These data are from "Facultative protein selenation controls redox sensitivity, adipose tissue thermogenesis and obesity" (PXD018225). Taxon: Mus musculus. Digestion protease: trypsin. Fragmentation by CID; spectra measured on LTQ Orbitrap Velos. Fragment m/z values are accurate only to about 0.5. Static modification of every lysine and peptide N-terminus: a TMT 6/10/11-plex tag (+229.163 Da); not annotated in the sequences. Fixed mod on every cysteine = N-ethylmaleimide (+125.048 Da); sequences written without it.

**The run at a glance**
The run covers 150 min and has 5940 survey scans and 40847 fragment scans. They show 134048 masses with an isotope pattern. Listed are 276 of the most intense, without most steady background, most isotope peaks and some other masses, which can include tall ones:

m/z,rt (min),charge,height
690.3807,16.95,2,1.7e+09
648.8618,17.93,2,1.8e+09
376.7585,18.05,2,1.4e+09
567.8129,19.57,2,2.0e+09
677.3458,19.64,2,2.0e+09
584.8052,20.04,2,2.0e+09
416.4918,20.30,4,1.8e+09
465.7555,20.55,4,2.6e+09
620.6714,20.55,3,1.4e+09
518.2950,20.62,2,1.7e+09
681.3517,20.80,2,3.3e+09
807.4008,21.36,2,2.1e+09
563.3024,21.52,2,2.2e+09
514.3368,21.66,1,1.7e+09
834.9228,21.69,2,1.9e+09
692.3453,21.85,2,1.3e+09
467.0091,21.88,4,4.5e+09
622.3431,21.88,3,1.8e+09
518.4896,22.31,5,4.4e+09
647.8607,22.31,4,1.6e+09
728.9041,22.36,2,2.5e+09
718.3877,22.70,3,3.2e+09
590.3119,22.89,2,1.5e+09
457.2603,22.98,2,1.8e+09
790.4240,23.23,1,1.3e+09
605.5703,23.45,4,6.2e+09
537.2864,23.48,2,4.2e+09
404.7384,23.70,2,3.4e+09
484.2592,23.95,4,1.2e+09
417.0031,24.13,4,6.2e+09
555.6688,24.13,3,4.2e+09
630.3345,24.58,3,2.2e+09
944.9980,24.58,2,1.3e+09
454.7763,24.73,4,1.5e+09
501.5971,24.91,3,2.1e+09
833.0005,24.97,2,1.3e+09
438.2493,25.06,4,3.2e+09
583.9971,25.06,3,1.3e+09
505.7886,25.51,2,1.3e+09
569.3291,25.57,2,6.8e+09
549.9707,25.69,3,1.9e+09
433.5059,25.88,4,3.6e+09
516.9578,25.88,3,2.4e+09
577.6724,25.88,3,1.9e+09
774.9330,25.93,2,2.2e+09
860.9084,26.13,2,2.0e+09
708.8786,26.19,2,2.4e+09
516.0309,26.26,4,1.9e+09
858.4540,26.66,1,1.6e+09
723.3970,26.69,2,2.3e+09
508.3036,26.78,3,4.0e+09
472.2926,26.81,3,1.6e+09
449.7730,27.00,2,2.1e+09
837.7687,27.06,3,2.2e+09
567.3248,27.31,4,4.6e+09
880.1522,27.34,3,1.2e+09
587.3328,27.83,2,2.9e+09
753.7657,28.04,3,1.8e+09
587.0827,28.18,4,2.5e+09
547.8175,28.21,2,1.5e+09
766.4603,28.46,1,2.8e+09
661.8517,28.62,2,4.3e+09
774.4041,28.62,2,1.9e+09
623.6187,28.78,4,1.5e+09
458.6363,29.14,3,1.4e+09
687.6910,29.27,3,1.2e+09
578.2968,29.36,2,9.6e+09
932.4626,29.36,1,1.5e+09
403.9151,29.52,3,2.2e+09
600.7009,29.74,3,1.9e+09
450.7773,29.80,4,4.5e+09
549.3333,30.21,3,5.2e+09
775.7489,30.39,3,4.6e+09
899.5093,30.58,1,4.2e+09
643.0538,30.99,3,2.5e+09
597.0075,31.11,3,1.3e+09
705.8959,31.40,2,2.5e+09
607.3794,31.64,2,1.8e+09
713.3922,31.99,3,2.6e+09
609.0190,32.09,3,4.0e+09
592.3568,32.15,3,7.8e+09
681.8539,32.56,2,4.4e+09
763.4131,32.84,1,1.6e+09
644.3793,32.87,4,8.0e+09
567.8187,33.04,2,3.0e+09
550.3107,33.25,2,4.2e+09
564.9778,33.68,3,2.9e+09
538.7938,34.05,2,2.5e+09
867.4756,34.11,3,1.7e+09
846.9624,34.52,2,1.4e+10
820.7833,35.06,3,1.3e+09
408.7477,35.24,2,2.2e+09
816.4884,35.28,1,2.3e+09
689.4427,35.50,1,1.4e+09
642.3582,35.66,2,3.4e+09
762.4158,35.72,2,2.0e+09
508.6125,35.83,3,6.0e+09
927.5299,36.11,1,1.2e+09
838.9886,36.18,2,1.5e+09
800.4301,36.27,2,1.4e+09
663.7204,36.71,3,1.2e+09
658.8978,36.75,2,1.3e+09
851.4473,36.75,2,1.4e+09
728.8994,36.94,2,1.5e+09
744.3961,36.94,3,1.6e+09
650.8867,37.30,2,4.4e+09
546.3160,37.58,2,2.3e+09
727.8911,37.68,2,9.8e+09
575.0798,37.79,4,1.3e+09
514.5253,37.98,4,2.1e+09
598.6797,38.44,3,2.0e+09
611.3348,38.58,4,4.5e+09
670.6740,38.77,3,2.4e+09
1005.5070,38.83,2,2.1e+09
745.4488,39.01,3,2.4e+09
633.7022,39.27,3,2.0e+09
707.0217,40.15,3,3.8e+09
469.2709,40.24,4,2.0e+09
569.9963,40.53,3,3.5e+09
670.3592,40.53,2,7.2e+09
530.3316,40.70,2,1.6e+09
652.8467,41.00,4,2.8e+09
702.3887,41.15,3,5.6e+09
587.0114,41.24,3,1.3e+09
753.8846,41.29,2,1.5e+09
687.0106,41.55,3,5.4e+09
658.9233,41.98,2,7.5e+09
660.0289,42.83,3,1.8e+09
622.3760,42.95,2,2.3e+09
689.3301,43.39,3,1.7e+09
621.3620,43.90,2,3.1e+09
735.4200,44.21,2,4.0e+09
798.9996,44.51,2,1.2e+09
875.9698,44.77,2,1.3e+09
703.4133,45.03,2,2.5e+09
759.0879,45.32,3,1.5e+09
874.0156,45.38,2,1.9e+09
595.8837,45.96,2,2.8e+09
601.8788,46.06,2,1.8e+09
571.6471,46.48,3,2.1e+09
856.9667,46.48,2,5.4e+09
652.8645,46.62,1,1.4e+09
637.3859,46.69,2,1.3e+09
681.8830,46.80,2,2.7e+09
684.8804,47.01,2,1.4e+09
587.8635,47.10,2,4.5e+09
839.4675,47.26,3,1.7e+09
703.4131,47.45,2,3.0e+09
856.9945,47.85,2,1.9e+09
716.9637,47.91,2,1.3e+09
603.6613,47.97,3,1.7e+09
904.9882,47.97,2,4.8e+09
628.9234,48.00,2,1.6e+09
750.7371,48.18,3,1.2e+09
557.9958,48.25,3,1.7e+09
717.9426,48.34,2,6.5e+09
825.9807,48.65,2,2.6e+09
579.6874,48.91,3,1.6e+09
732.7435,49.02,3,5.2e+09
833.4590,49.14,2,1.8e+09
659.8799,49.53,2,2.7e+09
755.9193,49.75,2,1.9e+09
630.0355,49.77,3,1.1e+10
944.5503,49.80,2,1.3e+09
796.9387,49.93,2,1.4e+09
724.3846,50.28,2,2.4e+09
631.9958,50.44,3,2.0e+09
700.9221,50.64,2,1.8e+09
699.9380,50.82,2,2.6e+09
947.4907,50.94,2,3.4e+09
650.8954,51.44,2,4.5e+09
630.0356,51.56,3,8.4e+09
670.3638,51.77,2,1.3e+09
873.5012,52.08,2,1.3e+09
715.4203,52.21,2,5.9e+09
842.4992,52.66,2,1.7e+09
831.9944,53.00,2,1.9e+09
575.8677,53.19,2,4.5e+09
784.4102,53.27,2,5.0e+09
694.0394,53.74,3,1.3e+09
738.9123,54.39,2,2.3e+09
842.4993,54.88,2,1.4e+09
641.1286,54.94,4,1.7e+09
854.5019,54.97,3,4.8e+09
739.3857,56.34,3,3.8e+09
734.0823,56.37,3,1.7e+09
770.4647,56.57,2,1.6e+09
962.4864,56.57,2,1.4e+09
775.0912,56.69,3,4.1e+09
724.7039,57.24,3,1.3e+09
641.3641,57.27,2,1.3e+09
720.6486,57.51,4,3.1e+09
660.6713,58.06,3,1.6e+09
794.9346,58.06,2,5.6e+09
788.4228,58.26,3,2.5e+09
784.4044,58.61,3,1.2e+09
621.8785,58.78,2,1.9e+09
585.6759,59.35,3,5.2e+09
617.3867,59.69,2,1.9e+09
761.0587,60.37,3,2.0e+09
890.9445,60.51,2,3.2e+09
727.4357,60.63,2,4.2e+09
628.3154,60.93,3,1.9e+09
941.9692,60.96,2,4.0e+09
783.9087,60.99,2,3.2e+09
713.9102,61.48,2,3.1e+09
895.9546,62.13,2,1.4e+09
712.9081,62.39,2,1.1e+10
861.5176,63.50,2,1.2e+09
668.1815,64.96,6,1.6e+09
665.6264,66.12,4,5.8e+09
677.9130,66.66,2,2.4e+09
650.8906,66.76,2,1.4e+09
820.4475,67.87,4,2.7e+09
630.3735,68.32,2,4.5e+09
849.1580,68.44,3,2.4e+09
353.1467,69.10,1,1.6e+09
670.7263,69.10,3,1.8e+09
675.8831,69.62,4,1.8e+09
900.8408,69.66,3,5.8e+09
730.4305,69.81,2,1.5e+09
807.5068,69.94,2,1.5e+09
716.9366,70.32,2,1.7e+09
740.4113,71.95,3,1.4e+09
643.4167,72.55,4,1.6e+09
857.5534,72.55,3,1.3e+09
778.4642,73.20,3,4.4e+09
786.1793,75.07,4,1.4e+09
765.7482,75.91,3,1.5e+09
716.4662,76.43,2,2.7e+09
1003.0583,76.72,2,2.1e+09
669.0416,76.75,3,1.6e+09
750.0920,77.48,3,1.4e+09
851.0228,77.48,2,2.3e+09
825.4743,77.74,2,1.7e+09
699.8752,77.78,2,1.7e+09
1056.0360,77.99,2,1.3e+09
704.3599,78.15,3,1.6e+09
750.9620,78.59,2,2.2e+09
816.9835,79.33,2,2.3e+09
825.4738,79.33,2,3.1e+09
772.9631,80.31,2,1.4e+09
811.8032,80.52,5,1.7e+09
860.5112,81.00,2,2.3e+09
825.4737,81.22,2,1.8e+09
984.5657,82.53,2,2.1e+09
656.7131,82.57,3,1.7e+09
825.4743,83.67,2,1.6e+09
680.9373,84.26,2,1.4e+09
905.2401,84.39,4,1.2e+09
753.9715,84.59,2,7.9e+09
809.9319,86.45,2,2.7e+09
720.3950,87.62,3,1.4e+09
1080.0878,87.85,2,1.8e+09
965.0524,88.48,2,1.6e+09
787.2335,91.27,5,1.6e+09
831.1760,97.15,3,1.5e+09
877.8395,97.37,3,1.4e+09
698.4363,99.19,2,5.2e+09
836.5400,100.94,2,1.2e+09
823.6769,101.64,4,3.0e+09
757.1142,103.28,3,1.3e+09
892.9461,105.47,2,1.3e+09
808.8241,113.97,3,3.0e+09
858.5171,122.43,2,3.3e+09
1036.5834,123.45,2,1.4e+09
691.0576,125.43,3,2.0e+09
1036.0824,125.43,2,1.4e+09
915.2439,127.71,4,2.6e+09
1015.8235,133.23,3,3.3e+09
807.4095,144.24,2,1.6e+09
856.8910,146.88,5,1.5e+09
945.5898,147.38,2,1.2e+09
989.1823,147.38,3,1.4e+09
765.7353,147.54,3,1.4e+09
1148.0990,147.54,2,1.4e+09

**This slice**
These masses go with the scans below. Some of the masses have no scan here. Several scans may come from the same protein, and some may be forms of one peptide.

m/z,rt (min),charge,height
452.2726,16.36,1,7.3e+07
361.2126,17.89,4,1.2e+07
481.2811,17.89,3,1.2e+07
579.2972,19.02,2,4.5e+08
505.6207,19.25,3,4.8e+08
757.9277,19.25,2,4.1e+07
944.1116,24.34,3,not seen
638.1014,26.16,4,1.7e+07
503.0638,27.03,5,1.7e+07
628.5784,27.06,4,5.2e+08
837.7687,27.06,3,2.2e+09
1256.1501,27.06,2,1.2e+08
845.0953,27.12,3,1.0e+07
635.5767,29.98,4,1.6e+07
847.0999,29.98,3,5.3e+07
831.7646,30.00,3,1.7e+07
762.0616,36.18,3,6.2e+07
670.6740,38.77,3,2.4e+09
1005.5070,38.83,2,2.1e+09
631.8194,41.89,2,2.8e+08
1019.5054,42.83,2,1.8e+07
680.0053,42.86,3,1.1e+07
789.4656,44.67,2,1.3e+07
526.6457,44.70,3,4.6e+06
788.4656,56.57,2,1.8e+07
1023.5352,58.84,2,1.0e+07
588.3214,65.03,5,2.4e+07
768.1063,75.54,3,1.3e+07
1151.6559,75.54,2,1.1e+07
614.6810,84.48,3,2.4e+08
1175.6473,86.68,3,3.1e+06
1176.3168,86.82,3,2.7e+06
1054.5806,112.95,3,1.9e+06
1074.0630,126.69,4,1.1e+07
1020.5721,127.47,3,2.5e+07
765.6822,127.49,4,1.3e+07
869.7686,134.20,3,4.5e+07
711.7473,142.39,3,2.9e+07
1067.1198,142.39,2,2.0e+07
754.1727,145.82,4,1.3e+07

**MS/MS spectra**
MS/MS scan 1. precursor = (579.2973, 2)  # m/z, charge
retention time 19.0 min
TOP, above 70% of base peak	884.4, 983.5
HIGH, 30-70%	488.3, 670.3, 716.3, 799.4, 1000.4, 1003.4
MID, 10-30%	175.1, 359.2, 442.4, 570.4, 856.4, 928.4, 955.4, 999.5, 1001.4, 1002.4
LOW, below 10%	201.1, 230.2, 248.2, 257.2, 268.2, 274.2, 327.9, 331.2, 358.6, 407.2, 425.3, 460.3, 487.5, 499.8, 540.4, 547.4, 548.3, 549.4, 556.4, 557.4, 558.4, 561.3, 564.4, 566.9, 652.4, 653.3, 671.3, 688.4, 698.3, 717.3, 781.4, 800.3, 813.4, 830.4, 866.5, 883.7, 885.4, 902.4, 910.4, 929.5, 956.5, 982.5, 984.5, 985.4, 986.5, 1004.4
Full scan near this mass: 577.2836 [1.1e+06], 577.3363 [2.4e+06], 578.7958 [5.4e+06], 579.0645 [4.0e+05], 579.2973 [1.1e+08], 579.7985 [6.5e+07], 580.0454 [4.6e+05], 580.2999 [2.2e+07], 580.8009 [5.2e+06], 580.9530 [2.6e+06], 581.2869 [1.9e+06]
Ranking:
* EECPAVR (confidence 0.98)
Protein: Protein disulfide-isomerase (P4hb, P09103)
Ions assigned:
175.1  y1
274.2  y2
442.4  y4
670.3  y5
799.4  y6
359.2  b1
488.3  b2
716.3  b3
813.4  b4
884.4  b5
983.5  b6
257.2  y2-17
425.3  y4-17
781.4  y6-18
698.3  b3-18
331.2  a1
460.3  a2
688.4  a3
856.4  a5
955.4  a6
570.4  precursor-18(2+)
671.3  y5+i
717.3  b3+i
800.3  y6+i
885.4  b5+i
984.5  b6+i

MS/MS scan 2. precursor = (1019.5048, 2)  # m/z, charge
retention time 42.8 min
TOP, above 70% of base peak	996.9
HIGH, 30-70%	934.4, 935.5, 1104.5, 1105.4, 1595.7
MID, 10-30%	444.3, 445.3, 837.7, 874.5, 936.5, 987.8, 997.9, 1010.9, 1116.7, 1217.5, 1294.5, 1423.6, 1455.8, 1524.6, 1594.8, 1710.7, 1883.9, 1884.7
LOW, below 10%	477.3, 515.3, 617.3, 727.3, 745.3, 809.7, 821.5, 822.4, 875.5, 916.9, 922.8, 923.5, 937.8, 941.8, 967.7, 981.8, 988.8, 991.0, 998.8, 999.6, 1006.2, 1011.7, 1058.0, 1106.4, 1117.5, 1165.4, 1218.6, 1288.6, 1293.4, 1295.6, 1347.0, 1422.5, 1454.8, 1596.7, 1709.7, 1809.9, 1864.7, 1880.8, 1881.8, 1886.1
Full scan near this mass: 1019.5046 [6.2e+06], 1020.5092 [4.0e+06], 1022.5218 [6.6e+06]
Ranking:
* VDATEES[Formyl]DLAQQYGVR (confidence 0.90)
Protein: Protein disulfide-isomerase (P4hb, P09103)
Ions assigned:
821.5  y7
934.4  y8
1293.4  y11
1422.5  y12
1594.8  y14
1709.7  y15
444.3  b2
515.3  b3
745.3  b5
874.5  b6
1104.5  b8
1217.5  b9
1288.6  b10
477.3  y4-17
727.3  b5-18
875.5  b6+i
1218.6  b9+i

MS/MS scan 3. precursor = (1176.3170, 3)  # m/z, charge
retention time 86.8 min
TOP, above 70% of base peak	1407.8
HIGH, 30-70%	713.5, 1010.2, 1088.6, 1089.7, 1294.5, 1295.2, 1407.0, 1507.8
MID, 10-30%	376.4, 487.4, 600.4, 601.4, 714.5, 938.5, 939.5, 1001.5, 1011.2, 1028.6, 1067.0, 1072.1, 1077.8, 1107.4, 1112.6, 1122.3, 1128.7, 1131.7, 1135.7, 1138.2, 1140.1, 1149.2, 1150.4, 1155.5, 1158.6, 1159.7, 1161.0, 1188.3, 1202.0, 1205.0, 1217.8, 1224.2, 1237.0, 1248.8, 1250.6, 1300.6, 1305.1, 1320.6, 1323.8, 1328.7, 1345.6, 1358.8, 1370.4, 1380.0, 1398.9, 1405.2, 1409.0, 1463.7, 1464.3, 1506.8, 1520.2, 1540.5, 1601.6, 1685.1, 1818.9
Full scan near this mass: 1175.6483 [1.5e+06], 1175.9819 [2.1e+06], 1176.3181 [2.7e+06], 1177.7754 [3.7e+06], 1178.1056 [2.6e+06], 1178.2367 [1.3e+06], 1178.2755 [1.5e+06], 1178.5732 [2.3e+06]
Ranking:
* VSAILPGAPDNELPSNEVFQEPEEKK isolated at M+2 (confidence 0.65)
* VSAILPGAPDNELPSN[Deamidated]EVFQEPEEKK isolated at M+1 (confidence 0.20)
The extra dalton could be deamidation or an isotope peak.
Protein: Protein Niban 1 (Niban1, Q3UW53)
Ions assigned for the leading candidate:
376.4  y1
1088.6  y5
1010.2  y13(2+)
1067.0  y14(2+)
1188.3  y16(2+)
1294.5  y18(2+)
1407.0  y21(2+)
1463.7  y22(2+)
1520.2  y23(2+)
600.4  b4
713.5  b5
938.5  b8
1506.8  b13
1328.7  y7-17
1320.6  y19-18(2+)
1089.7  y5+i

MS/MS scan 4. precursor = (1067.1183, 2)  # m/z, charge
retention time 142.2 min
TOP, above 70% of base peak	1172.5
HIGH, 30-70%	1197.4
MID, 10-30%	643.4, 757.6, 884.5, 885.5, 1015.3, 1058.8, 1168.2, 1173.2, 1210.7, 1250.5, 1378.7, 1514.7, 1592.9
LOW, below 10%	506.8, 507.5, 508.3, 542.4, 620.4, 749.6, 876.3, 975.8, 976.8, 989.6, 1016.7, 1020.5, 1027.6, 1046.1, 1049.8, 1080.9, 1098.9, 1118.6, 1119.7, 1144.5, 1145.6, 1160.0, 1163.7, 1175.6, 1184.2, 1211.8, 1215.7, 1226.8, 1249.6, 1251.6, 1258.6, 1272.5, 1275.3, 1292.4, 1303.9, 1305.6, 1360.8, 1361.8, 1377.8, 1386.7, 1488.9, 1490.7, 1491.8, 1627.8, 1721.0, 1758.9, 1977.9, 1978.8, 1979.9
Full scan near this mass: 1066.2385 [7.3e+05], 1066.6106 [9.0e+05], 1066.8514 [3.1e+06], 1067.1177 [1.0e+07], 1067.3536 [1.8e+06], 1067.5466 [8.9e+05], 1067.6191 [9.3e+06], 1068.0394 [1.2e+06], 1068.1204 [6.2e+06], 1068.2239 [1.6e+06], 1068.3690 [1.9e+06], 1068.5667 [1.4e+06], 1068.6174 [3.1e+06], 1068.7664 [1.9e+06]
Ranking:
* AIQTLQMELQQIMK (confidence 0.99)
Protein: Glutamine--fructose-6-phosphate aminotransferase [isomerizing] 2 (Gfpt2, Q9Z2Z9)
Ions assigned:
620.4  y3
989.6  y6
1118.6  y7
1249.6  y8
1377.8  y9
1490.7  y10
542.4  b3
643.4  b4
884.5  b6
1144.5  b8
1360.8  y9-17
1058.8  precursor-17(2+)
1119.7  y7+i
1491.8  y10+i

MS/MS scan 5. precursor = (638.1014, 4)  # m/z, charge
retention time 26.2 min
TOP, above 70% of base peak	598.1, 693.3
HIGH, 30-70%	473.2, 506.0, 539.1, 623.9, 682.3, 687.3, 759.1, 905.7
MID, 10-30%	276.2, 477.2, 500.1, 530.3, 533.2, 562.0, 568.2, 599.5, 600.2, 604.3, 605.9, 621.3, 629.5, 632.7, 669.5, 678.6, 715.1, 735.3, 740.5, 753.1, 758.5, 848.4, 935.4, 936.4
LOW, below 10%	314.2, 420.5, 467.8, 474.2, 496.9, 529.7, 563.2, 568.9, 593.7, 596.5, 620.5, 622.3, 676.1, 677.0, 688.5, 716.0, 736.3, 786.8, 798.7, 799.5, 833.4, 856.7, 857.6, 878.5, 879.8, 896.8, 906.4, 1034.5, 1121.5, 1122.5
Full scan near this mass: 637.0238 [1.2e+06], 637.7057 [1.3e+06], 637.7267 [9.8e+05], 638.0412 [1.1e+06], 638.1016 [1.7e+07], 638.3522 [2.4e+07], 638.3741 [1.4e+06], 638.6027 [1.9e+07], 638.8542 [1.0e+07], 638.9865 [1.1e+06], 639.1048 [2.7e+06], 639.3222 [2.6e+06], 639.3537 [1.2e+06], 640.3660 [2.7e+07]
Ranking:
* QDGPLPKPHSVSLNDTETR (confidence 0.99)
Protein: Vesicle-associated membrane protein-associated protein A (Vapa, Q9WV55)
Ions assigned:
276.2  y2
621.3  y5
735.3  y6
848.4  y7
935.4  y8
1034.5  y9
1121.5  y10
420.5  y11(3+)
678.6  y12(2+)
905.7  y14(2+)
693.3  y17(3+)
473.2  b2
530.3  b3
740.5  b5
598.1  b7(2+)
715.1  b9(2+)
477.2  b9(3+)
758.5  b10(2+)
539.1  b11(3+)
568.2  b12(3+)
605.9  b13(3+)
682.3  b15(3+)
669.5  y12-18(2+)
506.0  b10(3+) or y4
604.3  y14(3+) or y5-17
474.2  b2+i
736.3  y6+i
936.4  y8+i

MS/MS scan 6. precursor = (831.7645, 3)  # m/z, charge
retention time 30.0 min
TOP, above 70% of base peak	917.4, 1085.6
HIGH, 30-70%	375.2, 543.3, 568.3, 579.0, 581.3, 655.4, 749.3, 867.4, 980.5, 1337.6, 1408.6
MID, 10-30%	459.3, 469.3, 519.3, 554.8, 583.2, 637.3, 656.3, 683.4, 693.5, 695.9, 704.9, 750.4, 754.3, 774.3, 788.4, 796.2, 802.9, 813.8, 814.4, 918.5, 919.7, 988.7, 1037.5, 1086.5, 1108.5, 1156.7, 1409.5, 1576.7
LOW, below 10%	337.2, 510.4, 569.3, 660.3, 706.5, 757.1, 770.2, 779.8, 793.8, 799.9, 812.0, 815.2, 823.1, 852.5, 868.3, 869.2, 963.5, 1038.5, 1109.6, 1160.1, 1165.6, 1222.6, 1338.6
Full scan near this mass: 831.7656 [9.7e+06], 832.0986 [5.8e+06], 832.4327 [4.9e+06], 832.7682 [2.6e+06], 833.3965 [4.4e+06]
Ranking:
* D[Dehydrated]AAVSPDLGAGGDAPAPAPAPAHTR (confidence 0.85)
Protein: Diacylglycerol O-acyltransferase 1 (Dgat1, Q9Z2A7)
Ions assigned:
581.3  y5
749.3  y7
375.2  y7(2+)
917.4  y9
459.3  y9(2+)
1085.6  y11
1156.7  y12
579.0  y12(2+)
693.5  y15(2+)
757.1  y17(2+)
813.8  y18(2+)
963.5  y21(2+)
469.3  b3
568.3  b4
655.4  b5
867.4  b7
980.5  b8
1037.5  b9
519.3  b9(2+)
1108.5  b10
554.8  b10(2+)
1165.6  b11
1222.6  b12
1337.6  b13
1408.6  b14
704.9  b14(2+)
1576.7  b16
1160.1  b24(2+)
637.3  b5-18
660.3  b13-18(2+)
695.9  b14-18(2+)
779.8  b16-18(2+)
543.3  y11(2+) or y18(3+)
569.3  b4+i
656.3  b5+i
750.4  y7+i
868.3  b7+i
918.5  y9+i
1038.5  b9+i
1086.5  y11+i
1338.6  b13+i
1409.5  b14+i

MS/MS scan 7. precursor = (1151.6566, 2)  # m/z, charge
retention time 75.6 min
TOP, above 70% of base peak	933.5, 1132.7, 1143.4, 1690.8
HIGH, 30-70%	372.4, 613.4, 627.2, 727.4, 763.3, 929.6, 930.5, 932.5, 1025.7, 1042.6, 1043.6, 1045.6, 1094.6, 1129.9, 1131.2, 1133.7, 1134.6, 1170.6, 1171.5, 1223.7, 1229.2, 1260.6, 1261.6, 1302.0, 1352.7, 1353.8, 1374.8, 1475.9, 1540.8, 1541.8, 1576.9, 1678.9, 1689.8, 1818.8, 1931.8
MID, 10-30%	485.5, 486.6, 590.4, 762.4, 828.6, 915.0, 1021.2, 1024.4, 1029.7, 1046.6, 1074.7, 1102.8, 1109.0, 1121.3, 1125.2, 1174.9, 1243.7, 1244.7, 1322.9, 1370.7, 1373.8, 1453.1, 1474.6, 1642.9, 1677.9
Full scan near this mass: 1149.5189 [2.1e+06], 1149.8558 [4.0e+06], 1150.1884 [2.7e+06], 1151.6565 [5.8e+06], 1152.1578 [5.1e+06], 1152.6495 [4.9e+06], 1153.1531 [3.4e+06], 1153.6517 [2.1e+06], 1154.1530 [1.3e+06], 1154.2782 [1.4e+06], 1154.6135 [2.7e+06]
Ranking:
* AALQNTTLQSLGLTGGSATIR (confidence 0.99)
Protein: Tether containing UBX domain for GLUT4 (Aspscr1, Q8VBT9)
Ions assigned:
762.4  y8
932.5  y10
1045.6  y11
1132.7  y12
1260.6  y13
1373.8  y14
1689.8  y17
372.4  b2
485.5  b3
613.4  b4
727.4  b5
828.6  b6
929.6  b7
1042.6  b8
1170.6  b9
1370.7  b11
1540.8  b13
1243.7  y13-17
1046.6  y11+i
1133.7  y12+i
1244.7  y13-17+i
1541.8  b13+i

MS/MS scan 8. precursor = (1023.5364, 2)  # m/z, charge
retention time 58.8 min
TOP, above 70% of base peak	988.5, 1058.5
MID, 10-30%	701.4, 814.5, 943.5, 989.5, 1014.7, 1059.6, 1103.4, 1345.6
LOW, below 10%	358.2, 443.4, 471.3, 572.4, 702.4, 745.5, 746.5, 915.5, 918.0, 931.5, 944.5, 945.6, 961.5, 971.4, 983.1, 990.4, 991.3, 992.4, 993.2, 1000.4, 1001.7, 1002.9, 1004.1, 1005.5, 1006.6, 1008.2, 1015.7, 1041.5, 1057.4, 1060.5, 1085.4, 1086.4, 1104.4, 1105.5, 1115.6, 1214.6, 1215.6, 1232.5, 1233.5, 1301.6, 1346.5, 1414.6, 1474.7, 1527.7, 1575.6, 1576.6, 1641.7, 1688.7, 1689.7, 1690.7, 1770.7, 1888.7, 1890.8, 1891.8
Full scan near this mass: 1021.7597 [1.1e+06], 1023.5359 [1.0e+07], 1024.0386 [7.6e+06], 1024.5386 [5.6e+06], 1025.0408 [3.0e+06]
Ranking:
* QITELEN[Deamidated]GGEILNETR (confidence 0.99)
Protein: Glutamyl-tRNA(Gln) amidotransferase subunit B, mitochondrial (Gatb, Q99JT1)
Ions assigned:
745.5  y6
931.5  y8
988.5  y9
1103.4  y10
1232.5  y11
1345.6  y12
1474.7  y13
1575.6  y14
1688.7  y15
358.2  b1
471.3  b2
572.4  b3
701.4  b4
814.5  b5
943.5  b6
1058.5  b7
1115.6  b8
1301.6  b10
1414.6  b11
1527.7  b12
1641.7  b13
1770.7  b14
971.4  y9-17
1085.4  y10-18
1214.6  y11-18
1215.6  y11-17
1041.5  b7-17
443.4  a2
915.5  a6
1014.7  precursor-18(2+)
702.4  b4+i
746.5  y6+i
944.5  b6+i
989.5  y9+i
1059.6  b7+i
1104.4  y10+i
1233.5  y11+i
1346.5  y12+i
1576.6  y14+i
1689.7  y15+i

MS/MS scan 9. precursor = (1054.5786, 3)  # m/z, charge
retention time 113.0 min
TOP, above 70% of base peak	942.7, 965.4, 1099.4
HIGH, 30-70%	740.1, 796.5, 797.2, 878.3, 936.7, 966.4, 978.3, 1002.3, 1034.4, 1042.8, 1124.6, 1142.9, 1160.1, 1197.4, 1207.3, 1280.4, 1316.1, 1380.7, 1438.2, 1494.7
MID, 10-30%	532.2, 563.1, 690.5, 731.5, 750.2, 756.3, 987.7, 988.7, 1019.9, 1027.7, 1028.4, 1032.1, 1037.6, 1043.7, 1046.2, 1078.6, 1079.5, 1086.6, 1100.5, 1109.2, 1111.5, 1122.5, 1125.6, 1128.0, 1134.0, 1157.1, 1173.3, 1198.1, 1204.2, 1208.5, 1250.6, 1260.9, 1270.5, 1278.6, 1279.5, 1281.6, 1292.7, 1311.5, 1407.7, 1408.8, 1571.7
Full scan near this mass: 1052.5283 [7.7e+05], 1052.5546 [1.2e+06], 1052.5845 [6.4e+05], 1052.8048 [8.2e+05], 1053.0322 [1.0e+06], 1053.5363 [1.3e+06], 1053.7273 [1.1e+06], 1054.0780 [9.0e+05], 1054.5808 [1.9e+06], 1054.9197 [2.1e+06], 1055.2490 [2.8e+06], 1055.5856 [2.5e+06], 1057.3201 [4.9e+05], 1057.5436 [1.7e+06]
Ranking:
* TKPPLEPGTVLYEAELSQFAEDIR (confidence 0.99)
Protein: Protein Niban 1 (Niban1, Q3UW53)
Ions assigned:
532.2  y4
750.2  y6
878.3  y7
965.4  y8
1078.6  y9
1278.6  y11
1019.9  y18(2+)
1124.6  b6
690.5  b9(2+)
740.1  b10(2+)
796.5  b11(2+)
978.3  b14(2+)
1042.8  b15(2+)
1099.4  b16(2+)
1142.9  b17(2+)
1280.4  b19(2+)
1316.1  b20(2+)
1380.7  b21(2+)
1438.2  b22(2+)
1494.7  b23(2+)
942.7  b13(2+) or y16(2+)
1198.1  b18-17(2+) or b18-18(2+)
966.4  y8+i
1125.6  b6+i
1279.5  y11+i

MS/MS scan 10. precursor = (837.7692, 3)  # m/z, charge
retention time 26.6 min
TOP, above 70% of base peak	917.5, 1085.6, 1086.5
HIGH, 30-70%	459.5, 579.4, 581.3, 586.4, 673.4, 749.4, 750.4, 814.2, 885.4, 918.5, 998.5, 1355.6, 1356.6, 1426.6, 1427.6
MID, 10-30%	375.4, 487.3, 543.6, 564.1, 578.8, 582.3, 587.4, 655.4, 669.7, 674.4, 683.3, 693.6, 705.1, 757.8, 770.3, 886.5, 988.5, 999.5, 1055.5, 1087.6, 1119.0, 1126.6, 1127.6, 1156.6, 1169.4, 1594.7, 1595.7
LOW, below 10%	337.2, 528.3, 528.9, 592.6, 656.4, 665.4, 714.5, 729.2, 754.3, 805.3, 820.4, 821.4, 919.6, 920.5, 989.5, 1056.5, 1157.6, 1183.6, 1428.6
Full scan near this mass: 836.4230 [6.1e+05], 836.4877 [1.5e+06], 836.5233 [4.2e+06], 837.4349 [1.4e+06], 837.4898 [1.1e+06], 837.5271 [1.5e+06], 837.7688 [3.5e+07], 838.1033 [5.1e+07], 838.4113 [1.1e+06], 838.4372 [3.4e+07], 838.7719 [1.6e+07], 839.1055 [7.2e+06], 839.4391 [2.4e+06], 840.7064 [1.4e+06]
Against scan 6, the neutral mass is about 18.01 Da heavier. Shared peaks include scan 6's y7, y7(2+), y9, y9(2+), y11, y12, y12(2+) and y18(2+). Moved by the same mass: scan 6's b3 to 487.3, b4 to 586.4, b5 to 673.4, b7 to 885.4, b8 to 998.5.
Ranking:
* DAAVSPDLGAGGDAPAPAPAPAHTR (confidence 0.99)
Protein: Diacylglycerol O-acyltransferase 1 (Dgat1, Q9Z2A7)
Ions assigned:
581.3  y5
749.4  y7
375.4  y7(2+)
820.4  y8
917.5  y9
459.5  y9(2+)
988.5  y10
1085.6  y11
1156.6  y12
578.8  y12(2+)
729.2  y16(2+)
757.8  y17(2+)
814.2  y18(2+)
487.3  b3
586.4  b4
673.4  b5
337.2  b5(2+)
770.3  b6
885.4  b7
998.5  b8
1055.5  b9
528.3  b9(2+)
1126.6  b10
1183.6  b11
1355.6  b13
1426.6  b14
1594.7  b16
1119.0  b23(2+)
1169.4  b24(2+)
655.4  b5-18
705.1  b14-18(2+)
582.3  y5+i
587.4  b4+i
656.4  b5-18+i
674.4  b5+i
750.4  y7+i
886.5  b7+i
918.5  y9+i
989.5  y10+i
999.5  b8+i
1056.5  b9+i
1086.5  y11+i
1127.6  b10+i
1356.6  b13+i
1427.6  b14+i
1595.7  b16+i

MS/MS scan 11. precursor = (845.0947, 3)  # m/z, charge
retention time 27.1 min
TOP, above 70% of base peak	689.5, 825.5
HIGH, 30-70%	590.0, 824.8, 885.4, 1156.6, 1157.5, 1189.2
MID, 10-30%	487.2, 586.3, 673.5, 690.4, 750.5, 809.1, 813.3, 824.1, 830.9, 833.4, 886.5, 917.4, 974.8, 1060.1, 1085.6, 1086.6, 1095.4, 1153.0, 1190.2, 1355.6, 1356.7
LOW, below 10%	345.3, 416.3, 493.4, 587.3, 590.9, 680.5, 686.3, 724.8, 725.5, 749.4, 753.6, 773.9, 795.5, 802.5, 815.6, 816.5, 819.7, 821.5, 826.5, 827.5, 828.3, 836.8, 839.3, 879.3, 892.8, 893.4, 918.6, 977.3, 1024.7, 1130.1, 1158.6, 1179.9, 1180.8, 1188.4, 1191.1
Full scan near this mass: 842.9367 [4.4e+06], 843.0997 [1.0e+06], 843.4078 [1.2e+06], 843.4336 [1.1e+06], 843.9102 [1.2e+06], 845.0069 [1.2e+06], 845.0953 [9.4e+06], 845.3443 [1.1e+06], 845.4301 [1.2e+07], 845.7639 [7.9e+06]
Ranking:
* DAAVSPDLGAGGDAPAPAPAPAHTR with a sodium ion in place of a proton (+21.982 Da); the site is not settled (confidence 0.40)
Protein: Diacylglycerol O-acyltransferase 1 (Dgat1, Q9Z2A7), if the peptide is right
Ions assigned:
749.4  y7
917.4  y9
1085.6  y11
1156.6  y12
824.8  y18(2+)
974.8  y21(2+)
1095.4  y24(2+)
345.3  b1
416.3  b2
487.2  b3
586.3  b4
673.5  b5
885.4  b7
689.5  b13(2+)
724.8  b14(2+)
809.1  b16(2+)
892.8  b18(2+)
802.5  y8-18
680.5  b13-18(2+)
839.3  precursor-18(3+)
886.5  b7+i
918.6  y9+i
1157.5  y12+i

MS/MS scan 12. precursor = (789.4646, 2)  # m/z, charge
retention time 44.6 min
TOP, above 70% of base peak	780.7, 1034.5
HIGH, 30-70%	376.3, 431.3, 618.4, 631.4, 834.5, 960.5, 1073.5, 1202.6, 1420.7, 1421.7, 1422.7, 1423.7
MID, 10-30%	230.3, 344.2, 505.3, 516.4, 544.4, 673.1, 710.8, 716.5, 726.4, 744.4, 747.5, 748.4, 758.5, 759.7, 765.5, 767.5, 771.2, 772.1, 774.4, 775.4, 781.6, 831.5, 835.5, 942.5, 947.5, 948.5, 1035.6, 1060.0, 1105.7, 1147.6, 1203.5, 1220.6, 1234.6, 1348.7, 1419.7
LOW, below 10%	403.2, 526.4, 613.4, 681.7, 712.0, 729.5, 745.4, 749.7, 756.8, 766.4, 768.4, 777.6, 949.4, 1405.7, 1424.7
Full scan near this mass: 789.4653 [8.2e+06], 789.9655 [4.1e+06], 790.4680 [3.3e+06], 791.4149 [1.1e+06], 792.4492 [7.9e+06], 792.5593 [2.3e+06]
Ranking:
* NSLSLSEIEK (confidence 0.99)
Protein: ADP-ribosylation factor-like protein 4A (Arl4a, P61213)
Ions assigned:
376.3  y1
505.3  y2
618.4  y3
747.5  y4
834.5  y5
947.5  y6
1034.5  y7
1147.6  y8
1234.6  y9
344.2  b1
431.3  b2
544.4  b3
631.4  b4
744.4  b5
831.5  b6
960.5  b7
1073.5  b8
1202.6  b9
729.5  y4-18
613.4  b4-18
726.4  b5-18
942.5  b7-18
403.2  a2
516.4  a3
716.5  a5
780.7  precursor-18(2+)
745.4  b5+i
748.4  y4+i
835.5  y5+i
948.5  y6+i
1035.6  y7+i
1203.5  b9+i

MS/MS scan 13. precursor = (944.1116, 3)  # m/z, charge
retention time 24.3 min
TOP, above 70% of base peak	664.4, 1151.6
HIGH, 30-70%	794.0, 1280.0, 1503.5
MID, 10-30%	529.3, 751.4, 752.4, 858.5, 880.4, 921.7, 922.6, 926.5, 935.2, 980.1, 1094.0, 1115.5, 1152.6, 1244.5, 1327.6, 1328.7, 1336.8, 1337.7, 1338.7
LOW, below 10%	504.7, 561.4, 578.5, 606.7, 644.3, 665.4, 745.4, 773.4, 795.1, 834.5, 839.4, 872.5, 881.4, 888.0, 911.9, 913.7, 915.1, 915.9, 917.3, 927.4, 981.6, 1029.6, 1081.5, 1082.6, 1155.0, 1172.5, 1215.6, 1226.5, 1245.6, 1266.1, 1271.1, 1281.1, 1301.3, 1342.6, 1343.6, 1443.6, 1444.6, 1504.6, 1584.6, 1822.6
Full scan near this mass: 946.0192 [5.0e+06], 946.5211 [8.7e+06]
Ranking:
* YEKEFGDGSDENEVEDQEPR (confidence 0.99)
Protein: DnaJ homolog subfamily C member 21 (Dnajc21, E9Q8D0)
Ions assigned:
529.3  y4
644.3  y5
773.4  y6
872.5  y7
1115.5  y9
1244.5  y10
1503.5  y13
1822.6  y16
911.9  y16(2+)
1155.0  y18(2+)
504.7  b4(2+)
578.5  b5(2+)
606.7  b6(2+)
1327.6  b7
664.4  b7(2+)
794.0  b10(2+)
858.5  b11(2+)
915.9  b12(2+)
980.1  b13(2+)
1029.6  b14(2+)
1094.0  b15(2+)
1151.6  b16(2+)
1215.6  b17(2+)
1280.0  b18(2+)
1328.7  b19(2+)
1226.5  y10-18
1342.6  y11-17
1271.1  b18-18(2+)
1245.6  y10+i
1504.6  y13+i

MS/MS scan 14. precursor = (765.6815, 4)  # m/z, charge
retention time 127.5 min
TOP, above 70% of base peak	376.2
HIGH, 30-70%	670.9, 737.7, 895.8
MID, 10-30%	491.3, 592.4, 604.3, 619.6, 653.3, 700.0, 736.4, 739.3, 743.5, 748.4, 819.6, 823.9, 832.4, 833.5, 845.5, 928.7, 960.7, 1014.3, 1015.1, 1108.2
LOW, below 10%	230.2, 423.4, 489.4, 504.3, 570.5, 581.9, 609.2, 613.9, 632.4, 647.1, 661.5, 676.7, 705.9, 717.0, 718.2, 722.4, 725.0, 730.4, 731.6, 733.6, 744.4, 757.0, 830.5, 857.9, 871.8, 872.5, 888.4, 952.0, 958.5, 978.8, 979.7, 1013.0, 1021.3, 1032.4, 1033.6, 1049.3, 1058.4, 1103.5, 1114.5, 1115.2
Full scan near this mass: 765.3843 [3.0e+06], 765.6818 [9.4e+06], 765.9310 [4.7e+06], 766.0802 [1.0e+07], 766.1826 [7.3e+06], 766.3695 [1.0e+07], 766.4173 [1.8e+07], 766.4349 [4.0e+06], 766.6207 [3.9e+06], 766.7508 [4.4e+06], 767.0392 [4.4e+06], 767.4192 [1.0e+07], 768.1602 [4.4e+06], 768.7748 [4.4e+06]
Ranking:
* VTQDATPGSALDKITASLCDLK (confidence 0.99)
Protein: Hydroxymethylglutaryl-CoA synthase, cytoplasmic (Hmgcs1, Q8JZK9)
Ions assigned:
376.2  y1
489.4  y2
604.3  y3
832.4  y4
1032.4  y6
1103.5  y7
895.8  y11(2+)
952.0  y12(2+)
1108.2  y16(2+)
739.3  y16(3+)
845.5  b6
928.7  b14(2+)
1114.5  b18(2+)
1049.3  b17-18(2+)
833.5  y4+i
1033.6  y6+i

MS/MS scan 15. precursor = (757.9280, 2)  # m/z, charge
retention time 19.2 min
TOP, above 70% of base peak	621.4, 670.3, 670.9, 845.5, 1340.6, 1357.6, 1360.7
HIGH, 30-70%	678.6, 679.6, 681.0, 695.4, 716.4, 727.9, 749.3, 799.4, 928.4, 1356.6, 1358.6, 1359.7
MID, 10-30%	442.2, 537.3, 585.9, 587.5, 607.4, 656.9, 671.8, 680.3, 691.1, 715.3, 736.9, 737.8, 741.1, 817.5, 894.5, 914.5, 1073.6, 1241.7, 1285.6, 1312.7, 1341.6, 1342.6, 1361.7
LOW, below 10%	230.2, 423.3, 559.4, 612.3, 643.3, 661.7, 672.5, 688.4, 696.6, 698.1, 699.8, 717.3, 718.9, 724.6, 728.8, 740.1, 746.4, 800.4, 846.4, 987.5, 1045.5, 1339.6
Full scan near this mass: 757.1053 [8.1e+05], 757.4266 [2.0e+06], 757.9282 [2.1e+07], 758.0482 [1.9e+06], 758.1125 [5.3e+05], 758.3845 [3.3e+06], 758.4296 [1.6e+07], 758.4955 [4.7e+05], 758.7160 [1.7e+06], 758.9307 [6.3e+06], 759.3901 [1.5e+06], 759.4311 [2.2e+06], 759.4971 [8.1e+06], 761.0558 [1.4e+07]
Compared with scan 1, the neutral mass is about 357.26 Da heavier. Recurring here: that scan's y4, y5 and y6. Moved by the same mass: scan 1's b1 to 716.4 (b2 here), b2 to 845.5 (b3 here), b3 to 1073.6 (b4 here), b5 to 1241.7 (b6 here), b6 to 1340.6 (b7 here).
Ranking:
* KEECPAVR (confidence 0.99)
Protein: Protein disulfide-isomerase (P4hb, P09103)
Ions assigned:
442.2  y4
670.3  y5
799.4  y6
928.4  y7
587.5  b1
716.4  b2
845.5  b3
1073.6  b4
537.3  b4(2+)
585.9  b5(2+)
1241.7  b6
621.4  b6(2+)
1340.6  b7
670.9  b7(2+)
559.4  a1
688.4  a2
817.5  a3
1045.5  a4
1312.7  a7
749.3  precursor-18(2+)
717.3  b2+i
800.4  y6+i
846.4  b3+i
1341.6  b7+i

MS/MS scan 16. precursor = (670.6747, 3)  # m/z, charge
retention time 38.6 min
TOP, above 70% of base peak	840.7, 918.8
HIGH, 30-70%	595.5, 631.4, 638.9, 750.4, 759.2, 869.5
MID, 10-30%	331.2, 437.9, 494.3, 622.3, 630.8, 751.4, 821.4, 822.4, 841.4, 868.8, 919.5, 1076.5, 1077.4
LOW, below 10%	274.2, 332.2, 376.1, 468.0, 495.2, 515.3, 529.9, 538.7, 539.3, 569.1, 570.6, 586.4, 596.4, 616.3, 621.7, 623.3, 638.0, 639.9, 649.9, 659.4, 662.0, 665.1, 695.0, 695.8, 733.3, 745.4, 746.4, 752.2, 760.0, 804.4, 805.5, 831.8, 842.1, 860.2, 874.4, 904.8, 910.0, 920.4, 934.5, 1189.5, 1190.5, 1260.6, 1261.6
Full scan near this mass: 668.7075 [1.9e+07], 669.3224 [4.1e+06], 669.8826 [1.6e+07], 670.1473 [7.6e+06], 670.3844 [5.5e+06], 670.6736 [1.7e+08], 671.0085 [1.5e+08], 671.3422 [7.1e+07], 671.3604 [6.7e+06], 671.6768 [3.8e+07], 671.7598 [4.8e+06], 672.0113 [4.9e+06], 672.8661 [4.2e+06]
Against scan 2, the neutral mass is about 27.99 Da lighter. The peaks in common include scan 2's b3, b5, b6, y7 and y8. Shifted by that mass: that scan's b8 to 1076.5, b9 to 1189.5, b10 to 1260.6.
Ranking:
* VDATEESDLAQQYGVR (confidence 0.99)
Protein: Protein disulfide-isomerase (P4hb, P09103)
Ions assigned:
274.2  y2
331.2  y3
494.3  y4
622.3  y5
750.4  y6
821.4  y7
934.5  y8
468.0  y8(2+)
841.4  y15(2+)
515.3  b3
616.3  b4
745.4  b5
874.4  b6
437.9  b6(2+)
1076.5  b8
538.7  b8(2+)
1189.5  b9
595.5  b9(2+)
1260.6  b10
630.8  b10(2+)
695.0  b11(2+)
759.2  b12(2+)
840.7  b13(2+)
868.8  b14(2+)
918.8  b15(2+)
804.4  y7-17
529.9  b8-18(2+)
586.4  b9-18(2+)
495.2  y4+i
623.3  y5+i
746.4  b5+i
751.4  y6+i
822.4  y7+i
1077.4  b8+i
1190.5  b9+i

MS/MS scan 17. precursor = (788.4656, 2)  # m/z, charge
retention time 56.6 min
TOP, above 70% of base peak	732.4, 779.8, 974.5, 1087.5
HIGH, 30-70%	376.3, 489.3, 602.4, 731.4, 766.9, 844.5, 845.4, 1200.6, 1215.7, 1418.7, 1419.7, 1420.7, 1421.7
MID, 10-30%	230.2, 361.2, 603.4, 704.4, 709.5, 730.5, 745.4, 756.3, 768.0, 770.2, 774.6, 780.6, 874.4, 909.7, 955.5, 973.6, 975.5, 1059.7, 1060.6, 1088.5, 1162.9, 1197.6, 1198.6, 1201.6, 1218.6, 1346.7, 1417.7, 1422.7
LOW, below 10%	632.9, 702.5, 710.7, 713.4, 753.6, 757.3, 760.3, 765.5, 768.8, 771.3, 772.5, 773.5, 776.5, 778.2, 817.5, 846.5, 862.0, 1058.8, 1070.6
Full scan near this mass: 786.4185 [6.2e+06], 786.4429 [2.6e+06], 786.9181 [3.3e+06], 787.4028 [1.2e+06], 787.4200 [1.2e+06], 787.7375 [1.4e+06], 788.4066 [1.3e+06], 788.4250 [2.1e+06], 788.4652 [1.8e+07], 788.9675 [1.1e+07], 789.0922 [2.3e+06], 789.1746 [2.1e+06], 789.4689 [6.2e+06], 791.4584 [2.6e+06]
Ranking:
* MQNEIEILK (confidence 0.99)
Protein: Neuron navigator 3 (Nav3, Q80TN7)
Ions assigned:
376.3  y1
602.4  y3
731.4  y4
844.5  y5
973.6  y6
1215.7  y8
361.2  b1
732.4  b4
845.4  b5
974.5  b6
1200.6  b8
955.5  y6-18
704.4  a4
489.3  y2 or b2
1070.6  y7-17 or b7-17
1087.5  b7 or y7
779.8  precursor-18(2+)
846.5  b5+i
975.5  b6+i
1201.6  b8+i

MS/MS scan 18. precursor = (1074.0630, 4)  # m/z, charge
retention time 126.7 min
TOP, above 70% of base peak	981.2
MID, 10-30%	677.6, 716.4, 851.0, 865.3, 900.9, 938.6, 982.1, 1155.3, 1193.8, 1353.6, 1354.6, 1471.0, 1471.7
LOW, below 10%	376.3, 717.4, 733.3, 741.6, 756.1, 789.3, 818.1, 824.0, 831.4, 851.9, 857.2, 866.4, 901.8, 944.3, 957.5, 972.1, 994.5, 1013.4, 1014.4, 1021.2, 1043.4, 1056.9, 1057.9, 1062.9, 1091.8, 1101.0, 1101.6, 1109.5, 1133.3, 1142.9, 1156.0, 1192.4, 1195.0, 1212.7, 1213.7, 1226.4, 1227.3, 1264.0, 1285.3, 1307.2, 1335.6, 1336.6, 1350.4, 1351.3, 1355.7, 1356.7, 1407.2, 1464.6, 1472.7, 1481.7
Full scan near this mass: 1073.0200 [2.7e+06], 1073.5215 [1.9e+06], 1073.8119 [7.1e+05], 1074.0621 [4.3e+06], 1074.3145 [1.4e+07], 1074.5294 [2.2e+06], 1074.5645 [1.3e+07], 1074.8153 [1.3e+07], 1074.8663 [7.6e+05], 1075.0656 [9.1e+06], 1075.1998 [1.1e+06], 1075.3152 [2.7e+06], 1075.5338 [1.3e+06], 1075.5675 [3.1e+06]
Ranking:
* RYCVRPNSGIIDPGSIVTVSVMLQPFDYDPNEK (confidence 0.90)
Protein: Vesicle-associated membrane protein-associated protein A (Vapa, Q9WV55)
Ions assigned:
376.3  y1
716.4  y4
831.4  y5
994.5  y6
1109.5  y7
1353.6  y9
677.6  y9(2+)
1481.7  y10
865.3  b12(2+)
1091.8  b17(2+)
1350.4  b22(2+)
1407.2  b23(2+)
938.6  b23(3+)
1471.0  b24(2+)
981.2  b24(3+)
1155.3  b28(3+)
1335.6  y9-18
1464.6  y10-17
717.4  y4+i
1354.6  y9+i

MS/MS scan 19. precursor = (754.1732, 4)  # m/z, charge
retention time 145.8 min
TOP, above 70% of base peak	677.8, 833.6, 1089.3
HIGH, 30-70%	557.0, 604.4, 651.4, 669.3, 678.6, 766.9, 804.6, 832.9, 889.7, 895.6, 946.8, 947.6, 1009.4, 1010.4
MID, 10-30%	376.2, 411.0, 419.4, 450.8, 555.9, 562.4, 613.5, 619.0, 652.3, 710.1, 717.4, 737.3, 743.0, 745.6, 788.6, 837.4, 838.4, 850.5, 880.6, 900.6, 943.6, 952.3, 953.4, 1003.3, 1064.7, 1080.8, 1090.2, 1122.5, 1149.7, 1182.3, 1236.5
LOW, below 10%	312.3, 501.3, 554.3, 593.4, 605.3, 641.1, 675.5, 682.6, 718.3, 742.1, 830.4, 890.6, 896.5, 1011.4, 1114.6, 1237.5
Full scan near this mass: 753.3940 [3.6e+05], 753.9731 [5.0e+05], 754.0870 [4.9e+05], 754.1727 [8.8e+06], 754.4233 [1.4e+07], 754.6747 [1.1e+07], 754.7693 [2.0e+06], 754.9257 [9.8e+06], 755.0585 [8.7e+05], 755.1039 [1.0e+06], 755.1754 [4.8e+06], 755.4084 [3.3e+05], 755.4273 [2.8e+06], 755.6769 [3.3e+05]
Ranking:
* KVTLPDLEFYINLGDWPLEHR (confidence 0.99)
Protein: Protein O-glucosyltransferase 3 (Poglut3, G5E897)
Ions assigned:
312.3  y2
554.3  y4
651.4  y5
837.4  y6
419.4  y6(2+)
952.3  y7
1009.4  y8
1122.5  y9
1236.5  y10
619.0  y10(2+)
675.5  y11(2+)
830.4  y13(2+)
900.6  b4
557.0  b6(2+)
613.5  b7(2+)
677.8  b8(2+)
832.9  b10(2+)
889.7  b11(2+)
946.8  b12(2+)
1003.3  b13(2+)
1089.3  b15(2+)
1182.3  b16(2+)
880.6  b11-18(2+)
450.8  b4(2+) or y11(3+)
652.3  y5+i
838.4  y6+i
953.4  y7+i
1010.4  y8+i
1237.5  y10+i

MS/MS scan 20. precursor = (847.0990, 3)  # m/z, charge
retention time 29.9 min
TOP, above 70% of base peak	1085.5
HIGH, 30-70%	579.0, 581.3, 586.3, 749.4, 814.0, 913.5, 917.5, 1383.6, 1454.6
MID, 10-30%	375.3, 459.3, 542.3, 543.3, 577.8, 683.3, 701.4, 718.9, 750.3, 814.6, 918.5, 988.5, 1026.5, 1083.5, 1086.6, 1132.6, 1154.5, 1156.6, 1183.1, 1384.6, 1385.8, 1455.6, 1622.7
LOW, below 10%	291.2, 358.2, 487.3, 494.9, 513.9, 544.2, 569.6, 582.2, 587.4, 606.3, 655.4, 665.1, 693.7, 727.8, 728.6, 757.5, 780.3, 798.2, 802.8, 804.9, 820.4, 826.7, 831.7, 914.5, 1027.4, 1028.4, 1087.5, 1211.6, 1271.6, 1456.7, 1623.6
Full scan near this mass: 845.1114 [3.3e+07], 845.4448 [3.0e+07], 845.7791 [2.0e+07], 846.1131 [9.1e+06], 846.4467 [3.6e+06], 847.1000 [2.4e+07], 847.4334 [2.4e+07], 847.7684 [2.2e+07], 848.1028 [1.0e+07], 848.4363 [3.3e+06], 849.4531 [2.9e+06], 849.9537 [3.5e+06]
Compared with scan 10, this peptide measures about 27.99 Da heavier. Shared peaks include that scan's y8, y9, y10, y11, y12, y12(2+), y17(2+) and y18(2+). Moved by the same mass, divided by the ion's charge: that scan's b5 to 701.4, b7 to 913.5, b8 to 1026.5, b9 to 1083.5, b9(2+) to 542.3.
Ranking:
* DAAVS[Formyl]PDLGAGGDAPAPAPAPAHTR (confidence 0.90)
Protein: Diacylglycerol O-acyltransferase 1 (Dgat1, Q9Z2A7)
Ions assigned:
581.3  y5
291.2  y5(2+)
749.4  y7
375.3  y7(2+)
820.4  y8
917.5  y9
988.5  y10
494.9  y10(2+)
1085.5  y11
1156.6  y12
579.0  y12(2+)
1271.6  y13
1385.8  y15
757.5  y17(2+)
814.0  y18(2+)
487.3  b3
586.3  b4
701.4  b5
913.5  b7
1026.5  b8
513.9  b8(2+)
1083.5  b9
542.3  b9(2+)
1154.5  b10
577.8  b10(2+)
1211.6  b11
606.3  b11(2+)
1383.6  b13
1454.6  b14
727.8  b14(2+)
1622.7  b16
1132.6  b23(2+)
1183.1  b24(2+)
804.9  y18-18(2+)
780.3  b6-18
718.9  b14-18(2+)
802.8  b16-18(2+)
459.3  a3 or y9(2+)
543.3  y11(2+) or y18(3+)
683.3  b5-18 or b13-18(2+)
582.2  y5+i
587.4  b4+i
750.3  y7+i
914.5  b7+i
918.5  y9+i
1027.4  b8+i
1086.6  y11+i
1384.6  b13+i
1455.6  b14+i
1623.6  b16+i

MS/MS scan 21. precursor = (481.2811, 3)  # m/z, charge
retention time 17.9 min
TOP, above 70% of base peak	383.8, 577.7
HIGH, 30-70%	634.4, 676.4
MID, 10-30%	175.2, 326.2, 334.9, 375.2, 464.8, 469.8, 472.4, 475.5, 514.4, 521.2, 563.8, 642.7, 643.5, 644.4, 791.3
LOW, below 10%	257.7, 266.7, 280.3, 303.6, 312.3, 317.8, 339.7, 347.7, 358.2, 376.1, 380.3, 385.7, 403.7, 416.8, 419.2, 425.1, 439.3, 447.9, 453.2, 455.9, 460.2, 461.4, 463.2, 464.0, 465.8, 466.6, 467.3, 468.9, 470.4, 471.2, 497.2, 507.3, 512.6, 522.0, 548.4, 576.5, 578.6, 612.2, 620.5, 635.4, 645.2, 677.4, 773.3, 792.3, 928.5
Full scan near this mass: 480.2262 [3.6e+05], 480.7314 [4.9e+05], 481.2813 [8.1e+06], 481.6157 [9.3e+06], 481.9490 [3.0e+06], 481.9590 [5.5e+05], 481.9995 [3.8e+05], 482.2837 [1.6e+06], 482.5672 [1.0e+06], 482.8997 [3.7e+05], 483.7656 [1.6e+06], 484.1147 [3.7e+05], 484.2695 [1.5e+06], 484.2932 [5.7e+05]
Ranking:
* QRHDGAFLIR (confidence 0.99)
Protein: Growth factor receptor-bound protein 2 (Grb2, Q60631)
Ions assigned:
175.2  y1
548.4  y4
676.4  y6
791.3  y7
928.5  y8
464.8  y8(2+)
358.2  b1
514.4  b2
257.7  b2(2+)
326.2  b3(2+)
383.8  b4(2+)
447.9  b6(2+)
521.2  b7(2+)
577.7  b8(2+)
634.4  b9(2+)
475.5  precursor-18(3+)
677.4  y6+i
792.3  y7+i

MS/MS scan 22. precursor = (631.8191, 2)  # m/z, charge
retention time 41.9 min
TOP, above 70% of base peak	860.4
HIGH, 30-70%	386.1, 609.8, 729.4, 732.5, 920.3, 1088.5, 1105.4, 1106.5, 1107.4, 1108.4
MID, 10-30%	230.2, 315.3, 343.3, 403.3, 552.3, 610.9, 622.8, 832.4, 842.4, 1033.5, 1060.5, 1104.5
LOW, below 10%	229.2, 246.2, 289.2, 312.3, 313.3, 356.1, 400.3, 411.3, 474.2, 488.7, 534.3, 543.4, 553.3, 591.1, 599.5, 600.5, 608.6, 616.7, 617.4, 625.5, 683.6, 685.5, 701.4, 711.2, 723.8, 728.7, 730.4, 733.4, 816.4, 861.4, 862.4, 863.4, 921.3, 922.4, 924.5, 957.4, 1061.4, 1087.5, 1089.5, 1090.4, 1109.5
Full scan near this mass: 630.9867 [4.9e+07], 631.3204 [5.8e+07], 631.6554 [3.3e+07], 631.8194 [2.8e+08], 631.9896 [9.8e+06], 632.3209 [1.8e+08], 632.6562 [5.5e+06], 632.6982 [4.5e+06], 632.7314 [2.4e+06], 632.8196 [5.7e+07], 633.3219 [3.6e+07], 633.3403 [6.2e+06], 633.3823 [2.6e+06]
Ranking:
* LGCTMPMR (confidence 0.99)
Protein: Glutamyl-tRNA(Gln) amidotransferase subunit B, mitochondrial (Gatb, Q99JT1)
Ions assigned:
403.3  y3
534.3  y4
863.4  y6
920.3  y7
343.3  b1
400.3  b2
729.4  b4
860.4  b5
957.4  b6
1088.5  b7
289.2  y2-17
386.1  y3-17
842.4  b5-18
315.3  a1
600.5  a3
701.4  a4
832.4  a5
1060.5  a7
622.8  precursor-18(2+)
730.4  b4+i
861.4  b5+i
921.3  y7+i
1089.5  b7+i

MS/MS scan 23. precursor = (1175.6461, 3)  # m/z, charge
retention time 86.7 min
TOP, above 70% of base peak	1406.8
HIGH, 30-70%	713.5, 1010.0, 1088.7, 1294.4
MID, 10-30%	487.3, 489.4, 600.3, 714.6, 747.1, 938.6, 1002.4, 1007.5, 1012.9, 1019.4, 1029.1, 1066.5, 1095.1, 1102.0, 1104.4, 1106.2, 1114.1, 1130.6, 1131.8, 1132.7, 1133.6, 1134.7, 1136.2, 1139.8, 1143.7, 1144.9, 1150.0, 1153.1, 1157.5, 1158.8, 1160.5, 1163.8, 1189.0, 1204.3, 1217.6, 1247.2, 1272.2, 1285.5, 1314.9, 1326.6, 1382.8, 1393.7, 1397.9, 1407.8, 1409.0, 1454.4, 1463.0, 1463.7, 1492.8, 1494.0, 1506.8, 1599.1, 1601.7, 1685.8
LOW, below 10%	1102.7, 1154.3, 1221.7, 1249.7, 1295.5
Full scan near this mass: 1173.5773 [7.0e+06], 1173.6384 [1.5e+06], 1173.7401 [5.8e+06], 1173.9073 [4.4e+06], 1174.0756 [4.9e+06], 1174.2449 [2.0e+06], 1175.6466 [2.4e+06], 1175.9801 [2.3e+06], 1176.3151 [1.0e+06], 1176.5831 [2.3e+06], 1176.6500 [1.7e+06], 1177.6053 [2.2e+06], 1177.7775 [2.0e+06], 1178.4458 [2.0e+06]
Ranking:
* VSAILPGAPDNELPSNEVFQEPEEKK (confidence 0.90)
Protein: Protein Niban 1 (Niban1, Q3UW53)
Ions assigned:
1088.7  y5
1217.6  y6
1492.8  y8
747.1  y8(2+)
1010.0  y13(2+)
1294.4  y18(2+)
1406.8  y21(2+)
1599.1  y25(2+)
487.3  b3
600.3  b4
713.5  b5
938.6  b8
1393.7  b12
1506.8  b13
1454.4  y22-18(2+)
1066.5  y14(2+) or y25(3+)
714.6  b5+i
1494.0  y8+i

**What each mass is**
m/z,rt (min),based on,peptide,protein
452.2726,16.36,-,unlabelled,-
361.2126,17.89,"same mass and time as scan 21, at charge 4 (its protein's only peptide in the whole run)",QRHDGAFLIR,Grb2 (rests on one peptide)
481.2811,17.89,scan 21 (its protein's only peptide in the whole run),QRHDGAFLIR,Grb2 (rests on one peptide)
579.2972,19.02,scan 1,EECPAVR,P4hb
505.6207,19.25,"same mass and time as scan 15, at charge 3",KEECPAVR,P4hb
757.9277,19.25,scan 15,KEECPAVR,P4hb
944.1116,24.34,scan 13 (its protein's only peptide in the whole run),YEKEFGDGSDENEVEDQEPR,Dnajc21 (rests on one peptide)
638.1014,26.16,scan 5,QDGPLPKPHSVSLNDTETR,Vapa
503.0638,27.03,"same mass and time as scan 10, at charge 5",DAAVSPDLGAGGDAPAPAPAPAHTR,Dgat1
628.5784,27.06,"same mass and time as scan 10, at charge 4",DAAVSPDLGAGGDAPAPAPAPAHTR,Dgat1
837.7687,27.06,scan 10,DAAVSPDLGAGGDAPAPAPAPAHTR,Dgat1
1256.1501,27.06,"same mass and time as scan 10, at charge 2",DAAVSPDLGAGGDAPAPAPAPAHTR,Dgat1
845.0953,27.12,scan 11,DAAVSPDLGAGGDAPAPAPAPAHTR with a sodium ion in place of a proton (+21.982 Da) (unlocalised) (only a guess),"Dgat1, if the peptide is right"
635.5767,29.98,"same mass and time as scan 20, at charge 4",DAAVS[Formyl]PDLGAGGDAPAPAPAPAHTR,Dgat1
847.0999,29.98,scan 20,DAAVS[Formyl]PDLGAGGDAPAPAPAPAHTR,Dgat1
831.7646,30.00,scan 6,D[Dehydrated]AAVSPDLGAGGDAPAPAPAPAHTR,Dgat1
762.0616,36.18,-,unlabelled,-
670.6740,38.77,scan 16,VDATEESDLAQQYGVR,P4hb
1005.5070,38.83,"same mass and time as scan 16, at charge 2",VDATEESDLAQQYGVR,P4hb
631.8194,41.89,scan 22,LGCTMPMR,Gatb
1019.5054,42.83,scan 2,VDATEES[Formyl]DLAQQYGVR,P4hb
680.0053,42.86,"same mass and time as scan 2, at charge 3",VDATEES[Formyl]DLAQQYGVR,P4hb
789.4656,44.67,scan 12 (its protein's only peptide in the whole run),NSLSLSEIEK,Arl4a (rests on one peptide)
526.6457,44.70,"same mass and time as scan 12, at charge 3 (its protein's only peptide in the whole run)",NSLSLSEIEK,Arl4a (rests on one peptide)
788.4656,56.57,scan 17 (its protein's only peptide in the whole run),MQNEIEILK,Nav3 (rests on one peptide)
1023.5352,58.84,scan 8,QITELEN[Deamidated]GGEILNETR,Gatb
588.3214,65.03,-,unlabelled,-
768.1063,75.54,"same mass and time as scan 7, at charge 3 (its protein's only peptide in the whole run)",AALQNTTLQSLGLTGGSATIR,Aspscr1 (rests on one peptide)
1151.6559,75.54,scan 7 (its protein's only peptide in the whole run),AALQNTTLQSLGLTGGSATIR,Aspscr1 (rests on one peptide)
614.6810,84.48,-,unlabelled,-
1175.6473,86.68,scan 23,VSAILPGAPDNELPSNEVFQEPEEKK,Niban1
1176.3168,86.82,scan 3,VSAILPGAPDNELPSNEVFQEPEEKK isolated at M+2 (uncertain),Niban1
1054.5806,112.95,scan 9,TKPPLEPGTVLYEAELSQFAEDIR,Niban1
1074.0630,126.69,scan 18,RYCVRPNSGIIDPGSIVTVSVMLQPFDYDPNEK,Vapa
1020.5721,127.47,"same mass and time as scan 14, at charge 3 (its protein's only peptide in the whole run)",VTQDATPGSALDKITASLCDLK,Hmgcs1 (rests on one peptide)
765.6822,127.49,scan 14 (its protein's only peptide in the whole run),VTQDATPGSALDKITASLCDLK,Hmgcs1 (rests on one peptide)
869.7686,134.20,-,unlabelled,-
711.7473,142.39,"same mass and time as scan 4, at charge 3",AIQTLQMELQQIMK,Gfpt2
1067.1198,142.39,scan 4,AIQTLQMELQQIMK,Gfpt2
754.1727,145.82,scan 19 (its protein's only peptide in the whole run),KVTLPDLEFYINLGDWPLEHR,Poglut3 (rests on one peptide)

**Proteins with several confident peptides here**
- Scans 1, 2, 15 and 16: 3 peptides of Protein disulfide-isomerase (P4hb, P09103). These scans cover residues 84-99 and 311-318 of its 509 residues.
- Scans 3, 9 and 23: 2 peptides of Protein Niban 1 (Niban1, Q3UW53). These scans cover residues 61-84 and 600-625 of its 926 residues.
- Scans 5 and 18: 2 peptides of Vesicle-associated membrane protein-associated protein A (Vapa, Q9WV55). These scans cover residues 58-90 and 155-173 of its 249 residues.
- Scans 8 and 22: 2 peptides of Glutamyl-tRNA(Gln) amidotransferase subunit B, mitochondrial (Gatb, Q99JT1). These scans cover residues 299-314 and 320-327 of its 557 residues.